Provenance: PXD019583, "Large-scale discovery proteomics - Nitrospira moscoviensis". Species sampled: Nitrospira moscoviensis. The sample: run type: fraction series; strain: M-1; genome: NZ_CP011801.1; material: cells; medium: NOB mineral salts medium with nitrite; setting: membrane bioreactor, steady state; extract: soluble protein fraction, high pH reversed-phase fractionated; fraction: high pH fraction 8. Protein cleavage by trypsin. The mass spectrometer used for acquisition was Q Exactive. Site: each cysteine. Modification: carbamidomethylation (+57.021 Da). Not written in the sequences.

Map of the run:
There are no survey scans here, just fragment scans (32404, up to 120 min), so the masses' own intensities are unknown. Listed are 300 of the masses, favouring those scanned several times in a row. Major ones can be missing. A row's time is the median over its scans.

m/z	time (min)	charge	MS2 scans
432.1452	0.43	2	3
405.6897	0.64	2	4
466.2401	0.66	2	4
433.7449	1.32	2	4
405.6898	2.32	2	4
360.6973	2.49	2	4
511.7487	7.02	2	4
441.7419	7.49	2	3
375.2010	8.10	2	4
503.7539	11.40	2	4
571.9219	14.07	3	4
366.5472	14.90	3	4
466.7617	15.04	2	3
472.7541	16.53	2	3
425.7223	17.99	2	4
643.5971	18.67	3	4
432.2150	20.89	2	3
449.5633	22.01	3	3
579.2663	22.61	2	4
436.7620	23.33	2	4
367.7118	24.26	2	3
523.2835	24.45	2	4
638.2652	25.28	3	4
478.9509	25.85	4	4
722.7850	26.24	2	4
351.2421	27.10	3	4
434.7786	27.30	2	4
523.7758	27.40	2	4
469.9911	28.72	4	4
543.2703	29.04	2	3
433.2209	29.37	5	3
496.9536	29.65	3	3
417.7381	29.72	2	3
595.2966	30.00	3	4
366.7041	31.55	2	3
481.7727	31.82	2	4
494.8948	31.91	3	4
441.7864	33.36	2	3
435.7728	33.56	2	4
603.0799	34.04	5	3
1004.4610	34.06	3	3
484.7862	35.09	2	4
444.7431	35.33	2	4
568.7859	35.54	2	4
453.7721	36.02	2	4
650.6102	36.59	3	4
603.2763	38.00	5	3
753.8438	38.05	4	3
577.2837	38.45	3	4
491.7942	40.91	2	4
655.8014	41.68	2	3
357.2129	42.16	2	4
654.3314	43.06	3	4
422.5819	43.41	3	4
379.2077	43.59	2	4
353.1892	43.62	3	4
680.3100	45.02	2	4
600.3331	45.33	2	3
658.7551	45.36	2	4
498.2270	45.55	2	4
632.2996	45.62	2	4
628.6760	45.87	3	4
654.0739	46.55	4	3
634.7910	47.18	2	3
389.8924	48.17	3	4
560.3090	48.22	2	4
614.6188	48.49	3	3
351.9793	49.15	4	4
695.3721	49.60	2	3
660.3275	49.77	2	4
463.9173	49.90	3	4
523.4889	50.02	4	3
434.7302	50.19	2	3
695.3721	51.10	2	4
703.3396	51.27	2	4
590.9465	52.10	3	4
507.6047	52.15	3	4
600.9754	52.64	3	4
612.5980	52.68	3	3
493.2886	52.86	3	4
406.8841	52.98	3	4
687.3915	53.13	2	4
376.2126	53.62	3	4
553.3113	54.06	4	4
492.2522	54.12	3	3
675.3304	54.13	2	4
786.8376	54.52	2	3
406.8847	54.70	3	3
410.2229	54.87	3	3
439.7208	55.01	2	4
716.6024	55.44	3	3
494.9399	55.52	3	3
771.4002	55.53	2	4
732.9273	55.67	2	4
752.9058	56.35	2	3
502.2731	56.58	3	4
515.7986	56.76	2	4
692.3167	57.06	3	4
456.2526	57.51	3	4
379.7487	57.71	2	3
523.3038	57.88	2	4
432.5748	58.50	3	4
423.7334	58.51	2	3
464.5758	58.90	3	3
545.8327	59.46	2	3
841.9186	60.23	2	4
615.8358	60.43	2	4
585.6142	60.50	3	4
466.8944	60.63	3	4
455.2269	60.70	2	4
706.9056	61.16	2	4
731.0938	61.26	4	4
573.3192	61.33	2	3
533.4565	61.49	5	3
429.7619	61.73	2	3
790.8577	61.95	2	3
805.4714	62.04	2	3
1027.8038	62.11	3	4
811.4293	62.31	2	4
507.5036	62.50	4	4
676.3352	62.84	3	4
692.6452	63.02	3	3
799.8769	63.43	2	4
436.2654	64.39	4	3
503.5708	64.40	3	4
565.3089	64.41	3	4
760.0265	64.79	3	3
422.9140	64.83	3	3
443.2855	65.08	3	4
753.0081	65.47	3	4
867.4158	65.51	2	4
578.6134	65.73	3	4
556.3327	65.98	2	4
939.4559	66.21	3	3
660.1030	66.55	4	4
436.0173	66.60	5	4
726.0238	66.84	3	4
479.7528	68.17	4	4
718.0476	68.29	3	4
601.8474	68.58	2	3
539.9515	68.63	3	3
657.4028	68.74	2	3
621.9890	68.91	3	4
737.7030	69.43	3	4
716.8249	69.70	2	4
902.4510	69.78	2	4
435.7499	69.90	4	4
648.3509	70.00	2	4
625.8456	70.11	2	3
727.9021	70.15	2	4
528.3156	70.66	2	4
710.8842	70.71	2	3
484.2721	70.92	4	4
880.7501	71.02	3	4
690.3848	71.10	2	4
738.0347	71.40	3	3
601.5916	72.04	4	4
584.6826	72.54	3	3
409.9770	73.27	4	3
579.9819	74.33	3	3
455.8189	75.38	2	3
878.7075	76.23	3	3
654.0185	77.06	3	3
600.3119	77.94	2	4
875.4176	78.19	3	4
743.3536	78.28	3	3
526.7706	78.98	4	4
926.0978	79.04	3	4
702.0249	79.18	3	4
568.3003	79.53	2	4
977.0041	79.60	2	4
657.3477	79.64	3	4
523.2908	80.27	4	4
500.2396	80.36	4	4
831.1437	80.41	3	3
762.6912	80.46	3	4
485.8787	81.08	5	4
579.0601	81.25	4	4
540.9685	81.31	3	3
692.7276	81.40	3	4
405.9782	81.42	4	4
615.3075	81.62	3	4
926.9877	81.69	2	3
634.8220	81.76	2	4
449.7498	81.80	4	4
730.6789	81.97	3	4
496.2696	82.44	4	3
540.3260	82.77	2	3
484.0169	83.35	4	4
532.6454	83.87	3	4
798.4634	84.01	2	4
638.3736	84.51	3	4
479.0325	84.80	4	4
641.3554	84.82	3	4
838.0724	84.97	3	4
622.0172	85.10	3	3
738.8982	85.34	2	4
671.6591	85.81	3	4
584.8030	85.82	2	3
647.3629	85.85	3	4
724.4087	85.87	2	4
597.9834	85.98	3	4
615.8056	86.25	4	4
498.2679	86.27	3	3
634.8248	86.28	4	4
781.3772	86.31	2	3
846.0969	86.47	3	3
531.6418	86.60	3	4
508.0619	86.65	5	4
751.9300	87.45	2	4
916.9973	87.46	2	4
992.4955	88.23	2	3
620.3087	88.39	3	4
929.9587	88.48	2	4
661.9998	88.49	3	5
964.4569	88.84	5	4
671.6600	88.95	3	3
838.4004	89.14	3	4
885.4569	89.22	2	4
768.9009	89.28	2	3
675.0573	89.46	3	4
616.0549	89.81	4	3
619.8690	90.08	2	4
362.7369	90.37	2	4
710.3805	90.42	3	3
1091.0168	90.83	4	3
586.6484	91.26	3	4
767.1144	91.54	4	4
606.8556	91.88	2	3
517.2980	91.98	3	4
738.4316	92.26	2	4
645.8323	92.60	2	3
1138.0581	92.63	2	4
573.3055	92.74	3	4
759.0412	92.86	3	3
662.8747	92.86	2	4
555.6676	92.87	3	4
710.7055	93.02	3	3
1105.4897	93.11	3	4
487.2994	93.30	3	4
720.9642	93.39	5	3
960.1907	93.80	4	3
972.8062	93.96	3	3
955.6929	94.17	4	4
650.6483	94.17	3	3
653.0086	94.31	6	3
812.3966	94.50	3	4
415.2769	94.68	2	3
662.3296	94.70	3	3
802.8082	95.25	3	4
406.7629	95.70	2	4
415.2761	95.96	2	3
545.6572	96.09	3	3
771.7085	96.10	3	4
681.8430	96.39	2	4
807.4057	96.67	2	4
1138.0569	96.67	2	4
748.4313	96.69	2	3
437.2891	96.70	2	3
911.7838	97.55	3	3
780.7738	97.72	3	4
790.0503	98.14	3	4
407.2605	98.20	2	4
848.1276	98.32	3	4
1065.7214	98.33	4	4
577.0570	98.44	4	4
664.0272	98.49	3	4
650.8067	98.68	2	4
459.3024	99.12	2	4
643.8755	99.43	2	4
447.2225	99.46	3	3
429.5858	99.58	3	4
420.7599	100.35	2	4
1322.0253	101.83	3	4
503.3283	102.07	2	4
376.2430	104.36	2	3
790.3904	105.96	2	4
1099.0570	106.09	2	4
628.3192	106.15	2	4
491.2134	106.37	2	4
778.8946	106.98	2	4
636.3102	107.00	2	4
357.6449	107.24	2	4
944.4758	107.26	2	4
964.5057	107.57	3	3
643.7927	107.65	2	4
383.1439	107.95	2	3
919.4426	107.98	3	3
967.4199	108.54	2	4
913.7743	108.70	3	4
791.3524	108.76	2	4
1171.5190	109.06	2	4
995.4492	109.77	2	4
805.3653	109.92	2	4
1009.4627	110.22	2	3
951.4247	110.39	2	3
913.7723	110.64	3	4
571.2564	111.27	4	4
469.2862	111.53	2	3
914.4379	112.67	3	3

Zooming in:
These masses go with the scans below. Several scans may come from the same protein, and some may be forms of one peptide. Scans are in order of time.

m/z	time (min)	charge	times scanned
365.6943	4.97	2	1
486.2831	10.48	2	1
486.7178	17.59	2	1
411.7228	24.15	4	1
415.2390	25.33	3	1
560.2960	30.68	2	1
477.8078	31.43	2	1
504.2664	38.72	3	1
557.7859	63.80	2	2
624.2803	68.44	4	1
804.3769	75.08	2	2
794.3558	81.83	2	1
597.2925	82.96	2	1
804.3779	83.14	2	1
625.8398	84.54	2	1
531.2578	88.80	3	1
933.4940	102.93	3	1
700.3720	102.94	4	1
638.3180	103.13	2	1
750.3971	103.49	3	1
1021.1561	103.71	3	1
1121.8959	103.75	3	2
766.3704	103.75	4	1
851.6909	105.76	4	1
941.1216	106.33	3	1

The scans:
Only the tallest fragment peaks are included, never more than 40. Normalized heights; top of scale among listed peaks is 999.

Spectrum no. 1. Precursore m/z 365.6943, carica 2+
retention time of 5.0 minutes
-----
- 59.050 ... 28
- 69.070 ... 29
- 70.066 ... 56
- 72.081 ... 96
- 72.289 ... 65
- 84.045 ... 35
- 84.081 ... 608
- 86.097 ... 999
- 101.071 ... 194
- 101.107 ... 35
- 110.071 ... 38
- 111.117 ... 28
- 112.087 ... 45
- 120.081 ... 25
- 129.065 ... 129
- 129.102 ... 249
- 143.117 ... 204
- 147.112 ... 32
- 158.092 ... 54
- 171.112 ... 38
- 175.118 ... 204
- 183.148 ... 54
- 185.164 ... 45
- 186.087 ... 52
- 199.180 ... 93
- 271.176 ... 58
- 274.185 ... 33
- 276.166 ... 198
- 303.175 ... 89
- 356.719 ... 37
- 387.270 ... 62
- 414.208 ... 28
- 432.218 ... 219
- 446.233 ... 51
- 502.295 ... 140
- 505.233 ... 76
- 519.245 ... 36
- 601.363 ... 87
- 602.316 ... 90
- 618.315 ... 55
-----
Explained peaks: y(1) +R = 175.118, y(3) +AG = 303.175, y(4) +E = 432.218, b(2) +GA = 129.065, b(3) +G = 186.087, y(4)-H2O = 414.208, a(2) = 101.071, a(3) = 158.092, GI-CO internal = 143.117, GI internal = 171.112, imm E-H2O = 84.045, imm L/I = 86.097, imm R-NH3 = 112.087
First choice: GAGIEAGR [near certain]

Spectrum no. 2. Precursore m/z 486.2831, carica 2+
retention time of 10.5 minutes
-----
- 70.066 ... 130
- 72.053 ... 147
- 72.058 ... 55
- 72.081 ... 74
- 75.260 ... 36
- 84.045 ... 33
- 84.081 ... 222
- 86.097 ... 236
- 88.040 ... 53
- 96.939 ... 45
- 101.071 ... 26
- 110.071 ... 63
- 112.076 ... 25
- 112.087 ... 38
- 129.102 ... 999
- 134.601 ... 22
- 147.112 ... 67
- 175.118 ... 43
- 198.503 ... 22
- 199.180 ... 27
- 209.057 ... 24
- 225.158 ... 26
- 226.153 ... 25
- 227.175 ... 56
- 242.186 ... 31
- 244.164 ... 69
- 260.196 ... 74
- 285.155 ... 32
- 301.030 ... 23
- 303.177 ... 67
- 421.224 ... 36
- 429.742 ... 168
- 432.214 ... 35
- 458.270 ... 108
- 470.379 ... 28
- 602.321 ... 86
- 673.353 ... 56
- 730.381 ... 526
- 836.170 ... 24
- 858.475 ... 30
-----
Relative to scan 1, the neutral mass is about 241.18 Da heavier. Recurring here: scan 1's y(1), y(3) and y(4).
Explained peaks: y(1) +R = 175.118, y(3) +AG = 303.177, y(4) +E = 432.214, y(6) +GI = 602.321, y(7) +A = 673.353, y(8) +G = 730.381, y(9) +K = 858.475, y(9)^2 = 429.742, b(2) +LK = 242.186, y(9)-NH3^2 = 421.224, b(2)-NH3 = 225.158, imm E-H2O = 84.045, imm K-NH3 = 84.081, imm L/I = 86.097, imm R-NH3 = 112.087
First choice: LKGAGIEAGR [near certain]

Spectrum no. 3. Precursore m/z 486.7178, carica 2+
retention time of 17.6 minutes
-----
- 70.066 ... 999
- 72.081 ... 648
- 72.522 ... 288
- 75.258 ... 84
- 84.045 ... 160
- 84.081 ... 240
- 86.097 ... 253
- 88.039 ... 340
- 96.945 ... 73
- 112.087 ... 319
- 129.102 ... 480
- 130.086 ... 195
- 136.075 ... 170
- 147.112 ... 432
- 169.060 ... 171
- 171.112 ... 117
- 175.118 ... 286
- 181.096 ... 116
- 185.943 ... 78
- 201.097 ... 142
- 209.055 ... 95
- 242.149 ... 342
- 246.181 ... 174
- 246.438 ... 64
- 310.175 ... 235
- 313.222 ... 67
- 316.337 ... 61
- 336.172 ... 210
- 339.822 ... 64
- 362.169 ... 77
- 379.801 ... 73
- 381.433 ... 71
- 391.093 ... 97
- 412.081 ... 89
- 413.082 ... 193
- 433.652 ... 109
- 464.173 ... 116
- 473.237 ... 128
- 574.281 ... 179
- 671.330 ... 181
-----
Explained peaks: y(1) +K = 147.112, y(2) +Y = 310.175, y(3) +Y = 473.237, y(4) +T = 574.281, y(5) +P = 671.330, y(5)^2 = 336.172, y(1)-H2O = 129.102, y(1)-NH3 = 130.086, b(2)-H2O = 169.060, PTY internal = 362.169, imm P = 70.066, imm E-H2O = 84.045, imm K-NH3 = 84.081, imm D = 88.039, imm Y = 136.075
First choice: EGDPTYYK [near certain]

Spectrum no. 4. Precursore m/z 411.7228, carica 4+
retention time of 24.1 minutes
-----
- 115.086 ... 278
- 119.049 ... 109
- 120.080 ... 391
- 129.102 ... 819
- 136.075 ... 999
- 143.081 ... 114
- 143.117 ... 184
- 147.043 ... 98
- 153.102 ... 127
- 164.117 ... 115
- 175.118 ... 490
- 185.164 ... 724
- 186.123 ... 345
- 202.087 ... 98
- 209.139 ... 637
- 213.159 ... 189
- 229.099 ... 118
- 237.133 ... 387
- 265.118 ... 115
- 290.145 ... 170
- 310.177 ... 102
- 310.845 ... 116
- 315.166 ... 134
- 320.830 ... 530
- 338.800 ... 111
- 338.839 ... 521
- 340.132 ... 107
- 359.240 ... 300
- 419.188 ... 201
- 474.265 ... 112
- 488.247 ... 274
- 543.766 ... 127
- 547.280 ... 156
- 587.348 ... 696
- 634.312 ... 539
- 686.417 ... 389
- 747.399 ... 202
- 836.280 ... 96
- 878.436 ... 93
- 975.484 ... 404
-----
Explained peaks: y(1) +R = 175.118, y(2) +D = 290.145, y(3) +E = 419.188, y(4) +K = 547.280, y(5) +S = 634.312, y(6) +L = 747.399, y(7) +M = 878.436, y(8) +P = 975.484, y(8)^2 = 488.247, b(2) +LV = 213.159, y(9)-H2O^2 = 543.766, a(2) = 185.164, GKE internal = 315.166
First choice: LVAAGKEPMLSKEDR [near certain]
Probable second peptide in the scan: HVLDALR, charge 2, m/z 412.24; its peaks: b(2) = 237.133, y(3) = 359.240, y(4) = 474.265, y(5) = 587.348, y(6) = 686.417

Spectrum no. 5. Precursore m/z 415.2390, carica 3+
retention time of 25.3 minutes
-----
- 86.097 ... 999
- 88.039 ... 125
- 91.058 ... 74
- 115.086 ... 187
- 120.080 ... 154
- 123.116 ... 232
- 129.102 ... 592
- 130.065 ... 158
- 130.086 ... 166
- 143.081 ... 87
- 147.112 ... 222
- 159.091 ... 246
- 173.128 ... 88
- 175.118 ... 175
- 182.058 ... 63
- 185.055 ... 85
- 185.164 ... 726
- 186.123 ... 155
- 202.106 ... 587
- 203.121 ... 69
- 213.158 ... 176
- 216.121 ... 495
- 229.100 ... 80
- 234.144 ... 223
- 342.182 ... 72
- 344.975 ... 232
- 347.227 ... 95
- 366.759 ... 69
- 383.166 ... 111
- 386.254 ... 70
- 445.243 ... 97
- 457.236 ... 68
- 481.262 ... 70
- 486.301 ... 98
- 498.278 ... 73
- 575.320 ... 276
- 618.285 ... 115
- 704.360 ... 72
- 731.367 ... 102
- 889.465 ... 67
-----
Relative to scan 4, the neutral mass is about 400.17 Da lighter. The peaks in common include scan 4's b(2). Shifted by that mass: scan 4's y(4) to 147.112 (y(1) here), y(5) to 234.144 (y(2) here), y(6) to 347.227 (y(3) here), y(8) to 575.320 (y(5) here).
Explained peaks: y(1) +K = 147.112, y(2) +S = 234.144, y(3) +L = 347.227, y(5) +PM = 575.320, y(6) +E = 704.360, y(8)^2 +GK = 445.243, b(2) +LV = 213.158, y(1)-H2O = 129.102, y(1)-NH3 = 130.086, a(2) = 185.164, PML internal = 342.182, imm L/I = 86.097
First choice: LVAAGKEPMLSK [near certain]

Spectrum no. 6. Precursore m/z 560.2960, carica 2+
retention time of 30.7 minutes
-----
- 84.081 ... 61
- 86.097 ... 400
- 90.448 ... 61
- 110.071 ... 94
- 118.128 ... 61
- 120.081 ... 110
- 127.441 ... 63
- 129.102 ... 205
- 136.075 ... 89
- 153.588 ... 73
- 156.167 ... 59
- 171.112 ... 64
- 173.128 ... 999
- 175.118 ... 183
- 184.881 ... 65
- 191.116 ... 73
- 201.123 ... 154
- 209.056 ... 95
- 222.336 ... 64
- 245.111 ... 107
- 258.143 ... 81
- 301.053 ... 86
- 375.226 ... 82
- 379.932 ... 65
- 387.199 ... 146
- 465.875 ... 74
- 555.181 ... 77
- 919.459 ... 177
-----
Explained peaks: y(3) +VEK = 375.226, y(9) = 919.459, b(2) +SI = 201.123, b(3) +G = 258.143, y(1)-H2O = 129.102, y(7)-H2O^2 = 387.199, a(2) = 173.128, IG internal = 171.112, imm K-NH3 = 84.081, imm L/I = 86.097
First choice: SIGASTDIVEK [toss-up]

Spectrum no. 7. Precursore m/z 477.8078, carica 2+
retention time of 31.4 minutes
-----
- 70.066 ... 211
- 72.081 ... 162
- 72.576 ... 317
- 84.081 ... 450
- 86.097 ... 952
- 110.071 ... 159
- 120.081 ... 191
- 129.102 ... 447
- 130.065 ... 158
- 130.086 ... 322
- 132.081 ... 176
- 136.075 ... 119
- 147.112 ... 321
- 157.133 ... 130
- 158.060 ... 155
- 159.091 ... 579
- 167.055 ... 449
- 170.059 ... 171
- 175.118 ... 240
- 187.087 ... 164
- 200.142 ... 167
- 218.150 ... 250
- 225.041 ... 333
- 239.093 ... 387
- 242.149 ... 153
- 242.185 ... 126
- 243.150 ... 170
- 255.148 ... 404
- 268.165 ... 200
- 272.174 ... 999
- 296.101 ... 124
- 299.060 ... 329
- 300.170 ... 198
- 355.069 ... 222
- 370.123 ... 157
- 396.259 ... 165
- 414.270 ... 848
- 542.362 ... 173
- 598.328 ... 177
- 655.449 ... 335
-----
Explained peaks: y(1) +K = 147.112, y(2) +A = 218.150, y(4) +PV = 414.270, y(5) +K = 542.362, y(6) +L = 655.449, b(2) +WI = 300.170, y(1)-H2O = 129.102, y(1)-NH3 = 130.086, y(4)-H2O = 396.259, a(2) = 272.174, LK internal = 242.185, PVA internal = 268.165, imm P = 70.066, imm V = 72.081, imm K-NH3 = 84.081, imm L/I = 86.097, imm W = 159.091
First choice: WILKPVAK [near certain]

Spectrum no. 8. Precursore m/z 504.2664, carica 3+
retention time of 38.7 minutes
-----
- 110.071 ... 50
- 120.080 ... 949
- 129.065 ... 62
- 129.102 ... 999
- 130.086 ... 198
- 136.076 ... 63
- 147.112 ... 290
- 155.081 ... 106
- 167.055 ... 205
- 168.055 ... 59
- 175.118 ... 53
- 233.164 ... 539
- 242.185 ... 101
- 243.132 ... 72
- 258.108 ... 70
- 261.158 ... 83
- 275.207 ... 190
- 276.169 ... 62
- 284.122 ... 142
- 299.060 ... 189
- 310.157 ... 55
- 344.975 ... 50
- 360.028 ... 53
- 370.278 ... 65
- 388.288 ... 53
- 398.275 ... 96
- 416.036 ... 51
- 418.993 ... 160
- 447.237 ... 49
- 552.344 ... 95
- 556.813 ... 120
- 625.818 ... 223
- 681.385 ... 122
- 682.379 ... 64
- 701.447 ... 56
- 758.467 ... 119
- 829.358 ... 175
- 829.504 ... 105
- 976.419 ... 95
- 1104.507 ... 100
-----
Explained peaks: y(1) +K = 147.112, y(2) +K = 275.207, y(10)^2 = 625.818, b(2) +FI = 261.158, y(1)-H2O = 129.102, y(1)-NH3 = 130.086, a(2) = 233.164, imm F = 120.080
First choice: FILEDREGEFKK [very likely]
Probable second peptide in the scan: KIGVPGEAGAELLKK, charge 3, m/z 503.97; its peaks: b(2) = 242.185, y(3) = 388.288, b(4) = 398.275, b(6) = 552.344, b(7) = 681.385, y(6) = 701.447, y(8) = 829.504

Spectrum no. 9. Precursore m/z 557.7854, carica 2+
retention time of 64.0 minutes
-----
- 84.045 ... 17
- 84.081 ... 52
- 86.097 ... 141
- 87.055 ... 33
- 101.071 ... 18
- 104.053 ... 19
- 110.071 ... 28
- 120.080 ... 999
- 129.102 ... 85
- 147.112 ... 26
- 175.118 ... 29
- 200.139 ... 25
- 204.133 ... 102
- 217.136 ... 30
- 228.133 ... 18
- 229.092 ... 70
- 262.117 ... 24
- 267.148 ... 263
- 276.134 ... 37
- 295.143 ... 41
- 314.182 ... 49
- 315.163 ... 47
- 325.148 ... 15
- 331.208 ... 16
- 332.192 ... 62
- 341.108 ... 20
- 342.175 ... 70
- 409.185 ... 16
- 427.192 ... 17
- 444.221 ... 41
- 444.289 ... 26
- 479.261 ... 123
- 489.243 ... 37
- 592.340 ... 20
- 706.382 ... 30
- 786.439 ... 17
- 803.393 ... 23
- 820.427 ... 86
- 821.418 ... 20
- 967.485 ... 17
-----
Explained peaks: y(1) +K = 147.112, y(2) +G = 204.133, y(3) +Q = 332.192, y(4) +F = 479.261, y(5) +I = 592.340, y(6) +N = 706.382, y(7) +N = 820.427, b(2) +FF = 295.143, b(3) +N = 409.185, y(1)-H2O = 129.102, y(3)-H2O = 314.182, y(3)-NH3 = 315.163, a(2) = 267.148, NI-CO internal = 200.139, NI internal = 228.133, NN internal = 229.092, FN internal = 262.117, FQ internal = 276.134, NNI internal = 342.175, FNNI internal = 489.243, imm Q-NH3 = 84.045, imm K-NH3 = 84.081, imm L/I = 86.097, imm N = 87.055, imm Q = 101.071, imm F = 120.080
First choice: FFNNIFQGK [near certain]

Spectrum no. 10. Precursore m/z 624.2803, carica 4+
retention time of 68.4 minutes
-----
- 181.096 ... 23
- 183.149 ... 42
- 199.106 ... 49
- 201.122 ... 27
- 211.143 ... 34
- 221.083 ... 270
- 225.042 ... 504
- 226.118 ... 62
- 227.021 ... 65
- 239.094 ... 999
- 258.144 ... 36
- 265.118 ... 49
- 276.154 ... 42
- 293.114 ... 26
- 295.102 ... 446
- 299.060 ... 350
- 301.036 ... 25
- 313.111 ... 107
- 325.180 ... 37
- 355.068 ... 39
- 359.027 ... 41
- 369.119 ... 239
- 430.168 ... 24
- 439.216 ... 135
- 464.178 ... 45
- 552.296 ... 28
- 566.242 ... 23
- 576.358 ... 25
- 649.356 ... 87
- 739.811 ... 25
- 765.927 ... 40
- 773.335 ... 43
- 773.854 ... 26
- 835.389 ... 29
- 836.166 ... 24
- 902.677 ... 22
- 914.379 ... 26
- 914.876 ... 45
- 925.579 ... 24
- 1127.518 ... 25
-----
Explained peaks: y(2) +EK = 276.154, y(3) +Y = 439.216, y(4) +I = 552.296, y(5) +P = 649.356, y(5)^2 = 325.180, y(9) = 1127.518, y(2)-H2O = 258.144, b(12)-H2O^2 = 739.811, b(15)-H2O^2 = 914.379, b(15)-H2O^2 iso1 = 914.876
First choice: EGDPTYYKEFHEYADPIYEK [very likely]

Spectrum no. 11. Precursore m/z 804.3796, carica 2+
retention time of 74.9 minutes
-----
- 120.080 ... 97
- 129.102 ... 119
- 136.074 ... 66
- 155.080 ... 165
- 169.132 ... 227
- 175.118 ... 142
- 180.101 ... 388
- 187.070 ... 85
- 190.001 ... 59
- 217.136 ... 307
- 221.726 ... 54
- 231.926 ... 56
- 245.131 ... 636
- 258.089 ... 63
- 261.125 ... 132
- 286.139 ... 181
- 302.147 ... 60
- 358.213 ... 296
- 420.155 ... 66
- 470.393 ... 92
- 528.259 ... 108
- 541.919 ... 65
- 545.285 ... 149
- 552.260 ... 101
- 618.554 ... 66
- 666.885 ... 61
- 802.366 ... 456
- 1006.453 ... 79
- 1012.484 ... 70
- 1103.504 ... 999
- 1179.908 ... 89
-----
Explained peaks: y(1) +R = 175.118, y(4) +PLC = 545.285, y(6) +PC = 802.366, y(8) +GF = 1006.453, y(9) +P = 1103.504, y(9)^2 = 552.260, b(2) +IM = 245.131, b(3) +L = 358.213, y(4)-NH3 = 528.259, a(2) = 217.136, PG internal = 155.080, PC internal = 258.089, LM(ox) internal = 261.125, PGF internal = 302.147, imm F = 120.080
First choice: IMLM(ox)PGFPCPLCR [near certain]

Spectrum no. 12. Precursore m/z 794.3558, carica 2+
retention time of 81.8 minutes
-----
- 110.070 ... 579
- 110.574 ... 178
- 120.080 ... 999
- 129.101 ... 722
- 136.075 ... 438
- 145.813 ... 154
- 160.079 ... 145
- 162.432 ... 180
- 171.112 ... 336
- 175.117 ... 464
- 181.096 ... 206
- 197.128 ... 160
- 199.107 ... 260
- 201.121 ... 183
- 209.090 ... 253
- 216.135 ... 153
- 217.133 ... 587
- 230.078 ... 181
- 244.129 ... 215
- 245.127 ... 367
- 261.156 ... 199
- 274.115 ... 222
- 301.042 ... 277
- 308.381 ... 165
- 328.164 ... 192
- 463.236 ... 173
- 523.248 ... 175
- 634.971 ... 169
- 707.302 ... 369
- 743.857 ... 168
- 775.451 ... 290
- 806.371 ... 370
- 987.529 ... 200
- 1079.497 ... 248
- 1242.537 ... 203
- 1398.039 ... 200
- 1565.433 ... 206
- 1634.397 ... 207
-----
Explained peaks: y(2) +NK = 261.156, y(4) +MA = 463.236, y(6) +ED = 707.302, y(7) +V = 806.371, y(9) +SW = 1079.497, y(10) +Y = 1242.537, b(2) +FP = 245.127, y(1)-H2O = 129.101, y(2)-NH3 = 244.129, b(3)-H2O = 328.164, a(2) = 217.133, PT-CO internal = 171.112, PT-H2O internal = 181.096, PT internal = 199.107, imm F = 120.080, imm Y = 136.075
First choice: FPTYSWVEDMANK [near certain]

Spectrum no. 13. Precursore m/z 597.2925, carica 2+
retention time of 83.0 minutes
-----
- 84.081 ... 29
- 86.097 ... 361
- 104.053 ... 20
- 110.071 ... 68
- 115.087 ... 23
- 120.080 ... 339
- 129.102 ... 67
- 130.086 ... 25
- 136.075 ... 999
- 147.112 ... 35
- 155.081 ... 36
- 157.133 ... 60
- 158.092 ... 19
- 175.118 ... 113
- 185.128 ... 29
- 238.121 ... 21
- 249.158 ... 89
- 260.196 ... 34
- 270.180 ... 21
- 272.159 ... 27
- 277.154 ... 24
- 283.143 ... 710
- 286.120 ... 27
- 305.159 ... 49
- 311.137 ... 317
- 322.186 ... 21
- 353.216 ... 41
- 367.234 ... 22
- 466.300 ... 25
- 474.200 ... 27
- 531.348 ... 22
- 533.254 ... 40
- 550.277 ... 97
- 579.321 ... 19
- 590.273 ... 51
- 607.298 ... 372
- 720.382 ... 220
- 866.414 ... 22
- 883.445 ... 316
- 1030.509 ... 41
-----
Explained peaks: y(1) +R = 175.118, y(2) +F = 322.186, y(4) +PM = 550.277, y(5) +G = 607.298, y(6) +L = 720.382, y(7) +Y = 883.445, y(8) +F = 1030.509, b(2) +YF = 311.137, b(3) +Y = 474.200, y(1)-NH3 = 158.092, y(2)-NH3 = 305.159, y(4)-NH3 = 533.254, y(5)-NH3 = 590.273, y(7)-NH3 = 866.414, a(2) = 283.143, GP internal = 155.081, YL-CO internal = 249.158, YL internal = 277.154, GPM internal = 286.120, imm L/I = 86.097, imm M = 104.053, imm F = 120.080, imm Y = 136.075
First choice: YFYLGPMFR [near certain]

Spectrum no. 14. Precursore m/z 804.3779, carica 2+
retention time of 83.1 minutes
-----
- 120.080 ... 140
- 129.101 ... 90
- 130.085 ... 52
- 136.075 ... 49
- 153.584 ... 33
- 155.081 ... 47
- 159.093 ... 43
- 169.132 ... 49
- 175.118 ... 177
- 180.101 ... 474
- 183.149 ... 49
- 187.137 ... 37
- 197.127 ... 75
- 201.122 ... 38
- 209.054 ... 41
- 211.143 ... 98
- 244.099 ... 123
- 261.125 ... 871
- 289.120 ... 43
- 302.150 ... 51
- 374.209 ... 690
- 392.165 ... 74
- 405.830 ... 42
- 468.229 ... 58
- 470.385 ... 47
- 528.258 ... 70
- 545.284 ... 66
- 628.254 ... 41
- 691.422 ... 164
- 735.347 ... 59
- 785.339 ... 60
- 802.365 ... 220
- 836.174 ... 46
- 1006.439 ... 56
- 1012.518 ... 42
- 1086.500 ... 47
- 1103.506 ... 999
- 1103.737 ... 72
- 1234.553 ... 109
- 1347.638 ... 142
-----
Same precursor as scan 11, but 8 min later. A modification may sit on another residue here, which would move the fragments between the two sites. The peaks in common include that scan's y(1), y(4), y(6) and y(9).
Explained peaks: y(1) +R = 175.118, y(4) +PLC = 545.284, y(6) +PC = 802.365, y(9) +PGF = 1103.506, y(10) +M = 1234.553, y(11) +L = 1347.638, b(2) +IM(ox) = 261.125, b(3) +L = 374.209, y(4)-NH3 = 528.258, y(6)-NH3 = 785.339, b(2)-CH4SO = 197.127, PG internal = 155.081, PL-CO internal = 183.149, PL internal = 211.143, PGF internal = 302.150, M(ox)LM internal = 392.165, PCPLC internal = 628.254, imm F = 120.080
First choice: IM(ox)LMPGFPCPLCR [near certain]

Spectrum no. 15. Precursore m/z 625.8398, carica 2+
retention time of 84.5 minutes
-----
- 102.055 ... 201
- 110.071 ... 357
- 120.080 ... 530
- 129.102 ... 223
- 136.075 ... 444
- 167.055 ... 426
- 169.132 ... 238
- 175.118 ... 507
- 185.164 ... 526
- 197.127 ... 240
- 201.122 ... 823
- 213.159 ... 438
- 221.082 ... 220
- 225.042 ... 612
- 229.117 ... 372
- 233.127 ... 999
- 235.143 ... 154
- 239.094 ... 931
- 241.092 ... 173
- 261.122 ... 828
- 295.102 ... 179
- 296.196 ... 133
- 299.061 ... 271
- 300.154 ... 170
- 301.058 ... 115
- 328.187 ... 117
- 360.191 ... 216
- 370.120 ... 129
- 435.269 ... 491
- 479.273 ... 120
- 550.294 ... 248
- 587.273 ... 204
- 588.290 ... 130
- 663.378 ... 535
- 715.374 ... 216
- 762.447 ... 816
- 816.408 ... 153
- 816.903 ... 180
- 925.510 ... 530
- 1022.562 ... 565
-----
Explained peaks: y(1) +R = 175.118, y(3) +FI = 435.269, y(4) +D = 550.294, y(5) +L = 663.378, y(6) +V = 762.447, y(7) +Y = 925.510, y(8) +P = 1022.562, b(2) +VE = 229.117, b(7) = 816.408, a(2) = 201.122, VL-CO internal = 185.164, VL internal = 213.159, PY-CO internal = 233.127, PY internal = 261.122, VLD internal = 328.187, PYV internal = 360.191, imm E = 102.055, imm F = 120.080, imm Y = 136.075
First choice: VEPYVLDFIR [near certain]

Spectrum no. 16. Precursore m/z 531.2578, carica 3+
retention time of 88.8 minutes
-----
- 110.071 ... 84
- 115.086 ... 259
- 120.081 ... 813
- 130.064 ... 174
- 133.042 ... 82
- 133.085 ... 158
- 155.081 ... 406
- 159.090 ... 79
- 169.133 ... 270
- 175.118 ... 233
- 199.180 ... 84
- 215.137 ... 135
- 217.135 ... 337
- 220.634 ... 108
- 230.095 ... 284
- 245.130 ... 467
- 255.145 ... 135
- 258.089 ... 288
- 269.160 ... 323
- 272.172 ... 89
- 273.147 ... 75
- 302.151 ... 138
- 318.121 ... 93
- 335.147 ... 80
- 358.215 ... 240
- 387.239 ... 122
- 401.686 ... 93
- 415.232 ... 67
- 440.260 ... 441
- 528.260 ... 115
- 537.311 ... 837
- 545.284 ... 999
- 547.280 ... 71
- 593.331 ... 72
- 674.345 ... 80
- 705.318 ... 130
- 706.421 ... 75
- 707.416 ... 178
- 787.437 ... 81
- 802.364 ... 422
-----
Compared with scan 14, this peptide measures about 15.99 Da lighter. Shared peaks include that scan's y(1), y(4) and y(6). Shifted by that mass: scan 14's b(2) to 245.130, b(3) to 358.215.
Explained peaks: y(1) +R = 175.118, y(2) +C = 335.147, y(4) +PL = 545.284, y(4)^2 = 273.147, y(5) +C = 705.318, y(6) +P = 802.364, y(6)^2 = 401.686, b(2) +IM = 245.130, b(3) +L = 358.215, y(2)-NH3 = 318.121, y(4)-NH3 = 528.260, a(2) = 217.135, PG internal = 155.081, PC-CO internal = 230.095, PC internal = 258.089, PGF internal = 302.151, imm F = 120.081, imm C(cam) = 133.042
First choice: IMLMPGFPCPLCR [near certain]
Probable second peptide in the scan: LLGQFDLVGIPPAPR, charge 3, m/z 531.64; its peaks: y(2) = 272.172, y(4) = 440.260, y(5) = 537.311, b(6) = 674.345, y(7) = 707.416, b(7) = 787.437

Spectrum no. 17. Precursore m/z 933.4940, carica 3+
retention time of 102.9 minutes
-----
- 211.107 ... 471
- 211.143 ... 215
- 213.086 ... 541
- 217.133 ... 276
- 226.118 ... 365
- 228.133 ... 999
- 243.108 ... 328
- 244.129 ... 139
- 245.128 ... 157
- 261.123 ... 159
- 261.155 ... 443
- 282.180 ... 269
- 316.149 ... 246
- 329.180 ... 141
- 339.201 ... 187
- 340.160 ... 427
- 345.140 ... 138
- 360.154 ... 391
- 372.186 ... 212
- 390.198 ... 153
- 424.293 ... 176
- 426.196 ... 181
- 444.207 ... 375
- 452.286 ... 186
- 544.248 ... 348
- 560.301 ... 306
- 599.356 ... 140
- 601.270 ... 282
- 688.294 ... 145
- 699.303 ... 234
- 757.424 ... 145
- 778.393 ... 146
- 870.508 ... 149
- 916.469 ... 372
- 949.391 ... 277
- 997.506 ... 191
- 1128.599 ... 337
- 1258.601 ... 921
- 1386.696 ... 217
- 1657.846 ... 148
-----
Explained peaks: y(2) +SH = 243.108, y(5) +PGF = 544.248, y(6) +G = 601.270, y(10) = 949.391, y(13) +PLV = 1258.601, y(14) +K = 1386.696, y(17) +SAL = 1657.846, y(23)^2 = 1128.599, b(2) +VQ = 228.133, b(3) +T = 329.180, b(4) +D = 444.207, b(2)-NH3 = 211.107, b(4)-H2O = 426.196, PL internal = 211.143, PLA internal = 282.180, TDV internal = 316.149, PLAG internal = 339.201, QTD internal = 345.140, PLAGL internal = 452.286, PLAGLF internal = 599.356
First choice: VQTDVPLAGLFSALKPLVSSSSGPGFSH [very likely]

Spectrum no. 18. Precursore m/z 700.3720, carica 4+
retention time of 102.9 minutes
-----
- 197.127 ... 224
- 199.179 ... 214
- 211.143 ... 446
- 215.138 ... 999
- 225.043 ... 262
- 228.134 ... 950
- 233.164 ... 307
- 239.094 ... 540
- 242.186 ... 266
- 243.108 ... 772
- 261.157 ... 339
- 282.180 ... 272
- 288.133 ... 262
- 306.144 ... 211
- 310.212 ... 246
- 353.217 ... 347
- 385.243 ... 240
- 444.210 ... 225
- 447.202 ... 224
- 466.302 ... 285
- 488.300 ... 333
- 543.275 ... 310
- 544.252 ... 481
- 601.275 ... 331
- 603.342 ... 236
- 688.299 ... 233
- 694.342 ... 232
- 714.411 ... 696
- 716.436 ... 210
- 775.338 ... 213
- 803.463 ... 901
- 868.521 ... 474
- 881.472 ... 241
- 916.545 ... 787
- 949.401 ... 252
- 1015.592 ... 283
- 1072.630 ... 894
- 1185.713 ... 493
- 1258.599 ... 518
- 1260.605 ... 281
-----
The same neutral mass as scan 17, in a different charge state and at about the same time. Recurring here: scan 17's b(2), b(4), y(2), y(5), y(6), y(10) and y(13).
Explained peaks: y(2) +SH = 243.108, y(4) +GF = 447.202, y(5) +P = 544.252, y(6) +G = 601.275, y(7) +S = 688.299, y(8) +S = 775.338, y(10) +SS = 949.401, y(13) +PLV = 1258.599, b(2) +VQ = 228.134, b(4) +TD = 444.210, b(5) +V = 543.275, b(9) = 881.472, b(18)-H2O^2 = 916.545, PLA internal = 282.180, FSA-H2O internal = 288.133, FSA internal = 306.144, VPL internal = 310.212
First choice: VQTDVPLAGLFSALKPLVSSSSGPGFSH [very likely]

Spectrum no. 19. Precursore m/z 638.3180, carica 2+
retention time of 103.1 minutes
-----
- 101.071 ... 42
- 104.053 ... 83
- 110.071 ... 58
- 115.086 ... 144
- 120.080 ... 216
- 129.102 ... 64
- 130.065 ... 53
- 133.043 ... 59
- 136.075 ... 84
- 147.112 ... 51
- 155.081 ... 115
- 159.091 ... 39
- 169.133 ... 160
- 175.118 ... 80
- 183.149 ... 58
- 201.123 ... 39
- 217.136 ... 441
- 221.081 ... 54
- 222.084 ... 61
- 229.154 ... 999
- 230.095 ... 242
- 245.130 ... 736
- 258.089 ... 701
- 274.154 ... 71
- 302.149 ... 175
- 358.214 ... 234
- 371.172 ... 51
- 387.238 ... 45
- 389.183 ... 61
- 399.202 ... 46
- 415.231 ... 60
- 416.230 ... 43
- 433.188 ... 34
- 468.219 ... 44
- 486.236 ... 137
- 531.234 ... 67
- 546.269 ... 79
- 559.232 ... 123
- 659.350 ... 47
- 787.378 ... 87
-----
Relative to scan 16, this peptide measures about 316.13 Da lighter. Recurring here: that scan's b(2) and b(3). Shifted by that mass: scan 16's y(4) to 229.154 (y(2) here), y(5) to 389.183 (y(3) here), y(6) to 486.236 (y(4) here).
Explained peaks: y(2) +PL = 229.154, y(3) +C = 389.183, y(4) +P = 486.236, y(7) +PGF = 787.378, b(2) +IM = 245.130, b(3) +L = 358.214, y(3)-H2O = 371.172, a(2) = 217.136, PG internal = 155.081, PC-CO internal = 230.095, PC internal = 258.089, PGF internal = 302.149, LMPG internal = 399.202, MPGF internal = 433.188, PGFPC internal = 559.232, imm M = 104.053, imm F = 120.080, imm C(cam) = 133.043
First choice: IMLMPGFPCPL [near certain]

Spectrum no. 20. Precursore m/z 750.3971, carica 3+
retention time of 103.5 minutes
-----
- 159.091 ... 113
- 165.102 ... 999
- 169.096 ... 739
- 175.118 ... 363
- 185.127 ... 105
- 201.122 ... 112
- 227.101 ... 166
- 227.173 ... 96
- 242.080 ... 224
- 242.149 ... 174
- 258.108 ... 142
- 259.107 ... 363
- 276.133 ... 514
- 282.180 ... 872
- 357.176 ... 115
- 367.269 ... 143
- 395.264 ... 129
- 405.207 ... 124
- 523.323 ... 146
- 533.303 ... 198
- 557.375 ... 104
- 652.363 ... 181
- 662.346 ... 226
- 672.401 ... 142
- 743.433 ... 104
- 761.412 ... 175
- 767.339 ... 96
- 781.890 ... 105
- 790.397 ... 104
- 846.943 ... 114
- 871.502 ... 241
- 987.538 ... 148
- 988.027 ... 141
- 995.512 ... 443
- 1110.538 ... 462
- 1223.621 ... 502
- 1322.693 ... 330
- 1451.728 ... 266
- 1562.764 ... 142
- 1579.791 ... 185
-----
Explained peaks: y(1) +R = 175.118, y(3) +TE = 405.207, y(4) +K = 533.303, y(5) +E = 662.346, y(6) +V = 761.412, y(8) +SF = 995.512, y(9) +D = 1110.538, y(10) +I = 1223.621, y(11) +V = 1322.693, y(12) +E = 1451.728, y(13) +Q = 1579.791, y(13)^2 = 790.397, y(14)^2 +L = 846.943, b(2) +FQ = 276.133, y(13)-NH3 = 1562.764, y(13)-NH3^2 = 781.890, b(2)-NH3 = 259.107, PA internal = 169.096, AL internal = 185.127, LL internal = 227.173, LQ internal = 242.149, QE internal = 258.108, PAL internal = 282.180, QEV internal = 357.176, PALL internal = 395.264, PALLQ internal = 523.323, PALLQE internal = 652.363
First choice: FQPALLQEVIDSFVEKTER [near certain]

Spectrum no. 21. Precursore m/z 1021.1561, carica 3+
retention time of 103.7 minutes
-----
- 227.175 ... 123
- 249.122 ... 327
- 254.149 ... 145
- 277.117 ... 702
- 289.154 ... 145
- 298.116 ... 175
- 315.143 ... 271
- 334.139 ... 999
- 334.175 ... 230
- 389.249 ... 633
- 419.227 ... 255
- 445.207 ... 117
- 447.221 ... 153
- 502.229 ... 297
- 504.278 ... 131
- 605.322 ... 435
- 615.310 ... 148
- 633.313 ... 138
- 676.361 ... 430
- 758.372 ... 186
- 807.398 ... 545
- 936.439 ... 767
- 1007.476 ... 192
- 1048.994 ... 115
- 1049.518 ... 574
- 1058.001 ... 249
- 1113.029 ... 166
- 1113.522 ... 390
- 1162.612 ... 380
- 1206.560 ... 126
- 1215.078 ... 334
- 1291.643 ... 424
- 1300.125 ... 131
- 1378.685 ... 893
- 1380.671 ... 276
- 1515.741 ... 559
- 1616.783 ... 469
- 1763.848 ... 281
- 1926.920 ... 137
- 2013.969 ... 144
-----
Explained peaks: y(3) +TLR = 389.249, y(4) +D = 504.278, y(5) +T = 605.322, y(6) +A = 676.361, y(7) +M = 807.398, y(8) +E = 936.439, y(9) +I = 1049.518, y(10) +L = 1162.612, y(11) +E = 1291.643, y(12) +S = 1378.685, y(13) +H = 1515.741, y(13)^2 = 758.372, y(14) +T = 1616.783, y(15) +F = 1763.848, y(16) +Y = 1926.920, y(17) +S = 2013.969, y(17)^2 = 1007.476, y(18)^2 +T = 1058.001, y(20)^2 +WQ = 1215.078, y(22)^2 +GL = 1300.125, b(3) +SVF = 334.175, b(6) +EGL = 633.313, y(18)-H2O^2 = 1048.994, y(19)-H2O^2 = 1113.029, y(19)-NH3^2 = 1113.522, y(20)-NH3^2 = 1206.560, b(4)-H2O = 445.207, b(5)-H2O = 502.229, b(6)-H2O = 615.310, LI internal = 227.175, FT internal = 249.122, FE internal = 277.117, WQ internal = 315.143, FEG internal = 334.139, FEGL internal = 447.221
First choice: SVFEGLWQTSYFTHSELIEMATDTLR [near certain]

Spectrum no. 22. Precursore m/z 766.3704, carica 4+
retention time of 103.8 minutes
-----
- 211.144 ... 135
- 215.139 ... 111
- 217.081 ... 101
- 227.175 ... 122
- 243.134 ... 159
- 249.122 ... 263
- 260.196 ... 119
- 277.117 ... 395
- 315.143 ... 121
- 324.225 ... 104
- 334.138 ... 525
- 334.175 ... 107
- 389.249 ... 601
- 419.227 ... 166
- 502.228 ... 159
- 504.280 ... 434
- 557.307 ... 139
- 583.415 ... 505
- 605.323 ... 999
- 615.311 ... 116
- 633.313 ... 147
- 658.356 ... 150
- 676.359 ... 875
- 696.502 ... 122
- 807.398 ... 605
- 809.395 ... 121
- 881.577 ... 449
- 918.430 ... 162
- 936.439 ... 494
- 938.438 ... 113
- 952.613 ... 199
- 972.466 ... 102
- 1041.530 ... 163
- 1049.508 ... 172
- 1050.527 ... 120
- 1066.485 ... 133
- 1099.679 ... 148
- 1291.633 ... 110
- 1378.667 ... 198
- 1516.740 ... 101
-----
Explained peaks: y(3) +TLR = 389.249, y(4) +D = 504.280, y(5) +T = 605.323, y(6) +A = 676.359, y(7) +M = 807.398, y(8) +E = 936.439, b(3) +SVF = 334.175, y(8)-H2O = 918.430, b(5)-H2O = 502.228, b(6)-H2O = 615.311, TL internal = 215.139, SE internal = 217.081, LI internal = 227.175, EL internal = 243.134, FT internal = 249.122, FE internal = 277.117, WQ internal = 315.143, FEG internal = 334.138
First choice: SVFEGLWQTSYFTHSELIEMATDTLR picked at isotope +1 [very likely]

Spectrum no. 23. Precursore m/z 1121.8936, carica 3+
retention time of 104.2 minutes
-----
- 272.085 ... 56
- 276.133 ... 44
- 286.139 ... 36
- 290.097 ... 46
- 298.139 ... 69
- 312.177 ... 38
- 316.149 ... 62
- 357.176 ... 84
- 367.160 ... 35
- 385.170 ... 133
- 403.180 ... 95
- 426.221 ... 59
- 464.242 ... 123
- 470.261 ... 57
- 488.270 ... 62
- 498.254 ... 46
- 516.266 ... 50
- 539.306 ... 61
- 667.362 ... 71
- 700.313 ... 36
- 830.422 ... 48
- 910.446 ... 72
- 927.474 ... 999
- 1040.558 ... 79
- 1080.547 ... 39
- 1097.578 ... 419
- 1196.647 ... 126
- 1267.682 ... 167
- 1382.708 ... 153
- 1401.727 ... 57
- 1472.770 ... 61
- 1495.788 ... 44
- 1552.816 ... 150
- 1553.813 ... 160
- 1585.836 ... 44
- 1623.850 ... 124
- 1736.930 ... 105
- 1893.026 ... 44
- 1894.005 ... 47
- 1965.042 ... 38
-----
Explained peaks: y(2) +HR = 312.177, y(3) +N = 426.221, y(4) +L = 539.306, y(5) +Q = 667.362, y(6) +Y = 830.422, y(7) +P = 927.474, y(7)^2 = 464.242, y(8) +I = 1040.558, y(9) +G = 1097.578, y(10) +V = 1196.647, y(11) +A = 1267.682, y(12) +D = 1382.708, y(13) +L = 1495.788, y(14) +G = 1552.816, y(15) +A = 1623.850, y(16) +L = 1736.930, y(18) +GV = 1893.026, b(3) +LSD = 316.149, b(4) +S = 403.180, b(5) +L = 516.266, y(7)-NH3 = 910.446, y(9)-NH3 = 1080.547, b(3)-H2O = 298.139, b(4)-H2O = 385.170, b(5)-H2O = 498.254, b(7)-H2O = 700.313, a(5) = 488.270, SDS-H2O internal = 272.085, FAG internal = 276.133, GLD internal = 286.139, SDS internal = 290.097, AGLD internal = 357.176, y(14) iso1 = 1553.813
First choice: LSDSLSDNAQGYFAGVLAGLDAVGIPYQLNHR picked at isotope +2 [very likely]

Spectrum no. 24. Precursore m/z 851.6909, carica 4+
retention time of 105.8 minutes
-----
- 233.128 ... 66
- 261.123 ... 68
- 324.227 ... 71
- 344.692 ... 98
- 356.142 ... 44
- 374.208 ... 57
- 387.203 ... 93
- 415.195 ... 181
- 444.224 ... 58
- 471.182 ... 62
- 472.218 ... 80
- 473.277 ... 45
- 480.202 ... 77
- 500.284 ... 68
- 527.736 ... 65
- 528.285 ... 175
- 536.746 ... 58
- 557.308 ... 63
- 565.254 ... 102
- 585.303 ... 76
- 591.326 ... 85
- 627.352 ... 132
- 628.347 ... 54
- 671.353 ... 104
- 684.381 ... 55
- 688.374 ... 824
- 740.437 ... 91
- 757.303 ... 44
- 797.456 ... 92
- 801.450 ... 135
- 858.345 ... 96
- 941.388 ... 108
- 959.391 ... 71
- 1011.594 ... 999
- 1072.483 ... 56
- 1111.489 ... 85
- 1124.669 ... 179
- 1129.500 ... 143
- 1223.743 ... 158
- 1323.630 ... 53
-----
Explained peaks: y(5) = 591.326, y(6) +P = 688.374, y(6)^2 = 344.692, y(7) +L = 801.450, y(9) +PL = 1011.594, y(10) +L = 1124.669, y(11) +V = 1223.743, b(8) = 858.345, b(9) +T = 959.391, b(10) +L = 1072.483, b(11) +G = 1129.500, y(6)-NH3 = 671.353, b(9)-H2O = 941.388, b(11)-H2O = 1111.489, PY-CO internal = 233.128, PY internal = 261.123, LPL internal = 324.227, PEE internal = 356.142, PYI internal = 374.208, PGPY internal = 415.195, PYIV internal = 473.277, PGPYIV internal = 627.352
First choice: TPEEDTGQTLGFYGVGPGPYIVLPLLPPFTAR picked at isotope +1 [very likely]

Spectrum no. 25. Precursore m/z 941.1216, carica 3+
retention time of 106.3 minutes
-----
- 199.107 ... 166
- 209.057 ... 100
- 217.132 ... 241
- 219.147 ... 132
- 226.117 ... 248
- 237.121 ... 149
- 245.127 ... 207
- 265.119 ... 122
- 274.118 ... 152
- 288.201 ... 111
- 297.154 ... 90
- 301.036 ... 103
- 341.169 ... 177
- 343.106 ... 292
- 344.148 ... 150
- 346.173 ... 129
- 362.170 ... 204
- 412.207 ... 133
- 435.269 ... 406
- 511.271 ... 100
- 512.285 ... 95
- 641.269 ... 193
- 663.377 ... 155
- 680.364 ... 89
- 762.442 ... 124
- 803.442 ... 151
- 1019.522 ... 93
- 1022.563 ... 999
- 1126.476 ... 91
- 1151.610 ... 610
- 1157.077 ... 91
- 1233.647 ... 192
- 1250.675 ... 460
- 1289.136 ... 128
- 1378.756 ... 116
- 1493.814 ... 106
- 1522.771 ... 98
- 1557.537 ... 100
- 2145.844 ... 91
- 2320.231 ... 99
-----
Explained peaks: y(2) +IR = 288.201, y(3) +F = 435.269, y(5) +LD = 663.377, y(6) +V = 762.442, y(8) +PY = 1022.563, y(9) +E = 1151.610, y(10) +V = 1250.675, y(11) +K = 1378.756, y(12) +N(deam) = 1493.814, b(2) +FP = 245.127, b(3) +T = 346.173, y(10)-NH3 = 1233.647, a(2) = 217.132, PT internal = 199.107, TY-CO internal = 237.121, TY internal = 265.119, SW internal = 274.118, PTY internal = 362.170
First choice: FPTYSWVEDMAN(deam)KVEPYVLDFIR picked at isotope +1 [likely] or FPTYSWVEDMANKVEPYVLDFIR picked at isotope +2 [long shot]
The extra dalton could be deamidation or an isotope peak.

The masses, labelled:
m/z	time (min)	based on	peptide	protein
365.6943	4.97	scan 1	GAGIEAGR	Putative VacJ-like lipoprotein (A0A0K2GJ00)
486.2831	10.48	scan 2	LKGAGIEAGR	Putative VacJ-like lipoprotein (A0A0K2GJ00)
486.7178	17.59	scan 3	EGDPTYYK	Uncharacterized protein (A0A0K2GGQ6)
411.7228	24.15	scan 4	LVAAGKEPMLSKEDR	Uncharacterized protein (A0A0K2GGQ6)
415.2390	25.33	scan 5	LVAAGKEPMLSK	Uncharacterized protein (A0A0K2GGQ6)
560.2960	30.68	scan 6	SIGASTDIVEK (only a guess)	hisS, if the peptide is right
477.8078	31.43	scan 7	WILKPVAK	Putative VacJ-like lipoprotein (A0A0K2GJ00)
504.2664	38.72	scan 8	FILEDREGEFKK	Uncharacterized protein (A0A0K2GGQ6)
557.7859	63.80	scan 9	FFNNIFQGK	Putative VacJ-like lipoprotein (A0A0K2GJ00)
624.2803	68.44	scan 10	EGDPTYYKEFHEYADPIYEK	Uncharacterized protein (A0A0K2GGQ6)
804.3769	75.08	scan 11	IMLM(ox)PGFPCPLCR	Uncharacterized protein (A0A0K2GGQ6)
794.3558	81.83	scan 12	FPTYSWVEDMANK	Uncharacterized protein (A0A0K2GGQ6)
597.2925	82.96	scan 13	YFYLGPMFR	hisS
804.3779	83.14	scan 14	IM(ox)LMPGFPCPLCR	Uncharacterized protein (A0A0K2GGQ6)
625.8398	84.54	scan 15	VEPYVLDFIR	Uncharacterized protein (A0A0K2GGQ6)
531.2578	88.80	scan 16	IMLMPGFPCPLCR	Uncharacterized protein (A0A0K2GGQ6)
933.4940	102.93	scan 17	VQTDVPLAGLFSALKPLVSSSSGPGFSH	hisS
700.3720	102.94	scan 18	VQTDVPLAGLFSALKPLVSSSSGPGFSH	hisS
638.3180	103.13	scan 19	IMLMPGFPCPL	Uncharacterized protein (A0A0K2GGQ6)
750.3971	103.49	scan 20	FQPALLQEVIDSFVEKTER	Uncharacterized protein (A0A0K2GGQ6)
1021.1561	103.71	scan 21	SVFEGLWQTSYFTHSELIEMATDTLR	Uncharacterized protein (A0A0K2GGQ6)
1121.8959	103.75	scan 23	LSDSLSDNAQGYFAGVLAGLDAVGIPYQLNHR picked at isotope +2	hisS
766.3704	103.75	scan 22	SVFEGLWQTSYFTHSELIEMATDTLR picked at isotope +1	Uncharacterized protein (A0A0K2GGQ6)
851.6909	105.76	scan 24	TPEEDTGQTLGFYGVGPGPYIVLPLLPPFTAR picked at isotope +1	Putative VacJ-like lipoprotein (A0A0K2GJ00)
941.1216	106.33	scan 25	FPTYSWVEDMAN(deam)KVEPYVLDFIR picked at isotope +1 (uncertain)	Uncharacterized protein (A0A0K2GGQ6)

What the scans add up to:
- Scans 1, 2, 7, 9 and 24: 5 peptides of Putative VacJ-like lipoprotein (NITMOv2_4549, A0A0K2GJ00). These scans cover residues 103-110, 137-155 and 178-209 of its 299 residues.
- Scans 3, 4, 5, 8, 10, 11, 12, 14, 15, 16, 19, 20, 21, 22 and 25: 12 peptides of Uncharacterized protein (NITMOv2_3627, A0A0K2GGQ6). These scans cover residues 5-55, 192-206, 224-249 and 269-304 of its 332 residues.
- Scans 13, 17, 18 and 23: 3 peptides of Histidine--tRNA ligase (hisS, A0A0K2GJW2). These scans cover residues 103-111, 222-253 and 400-427 of its 427 residues. Scan 6 may belong here too.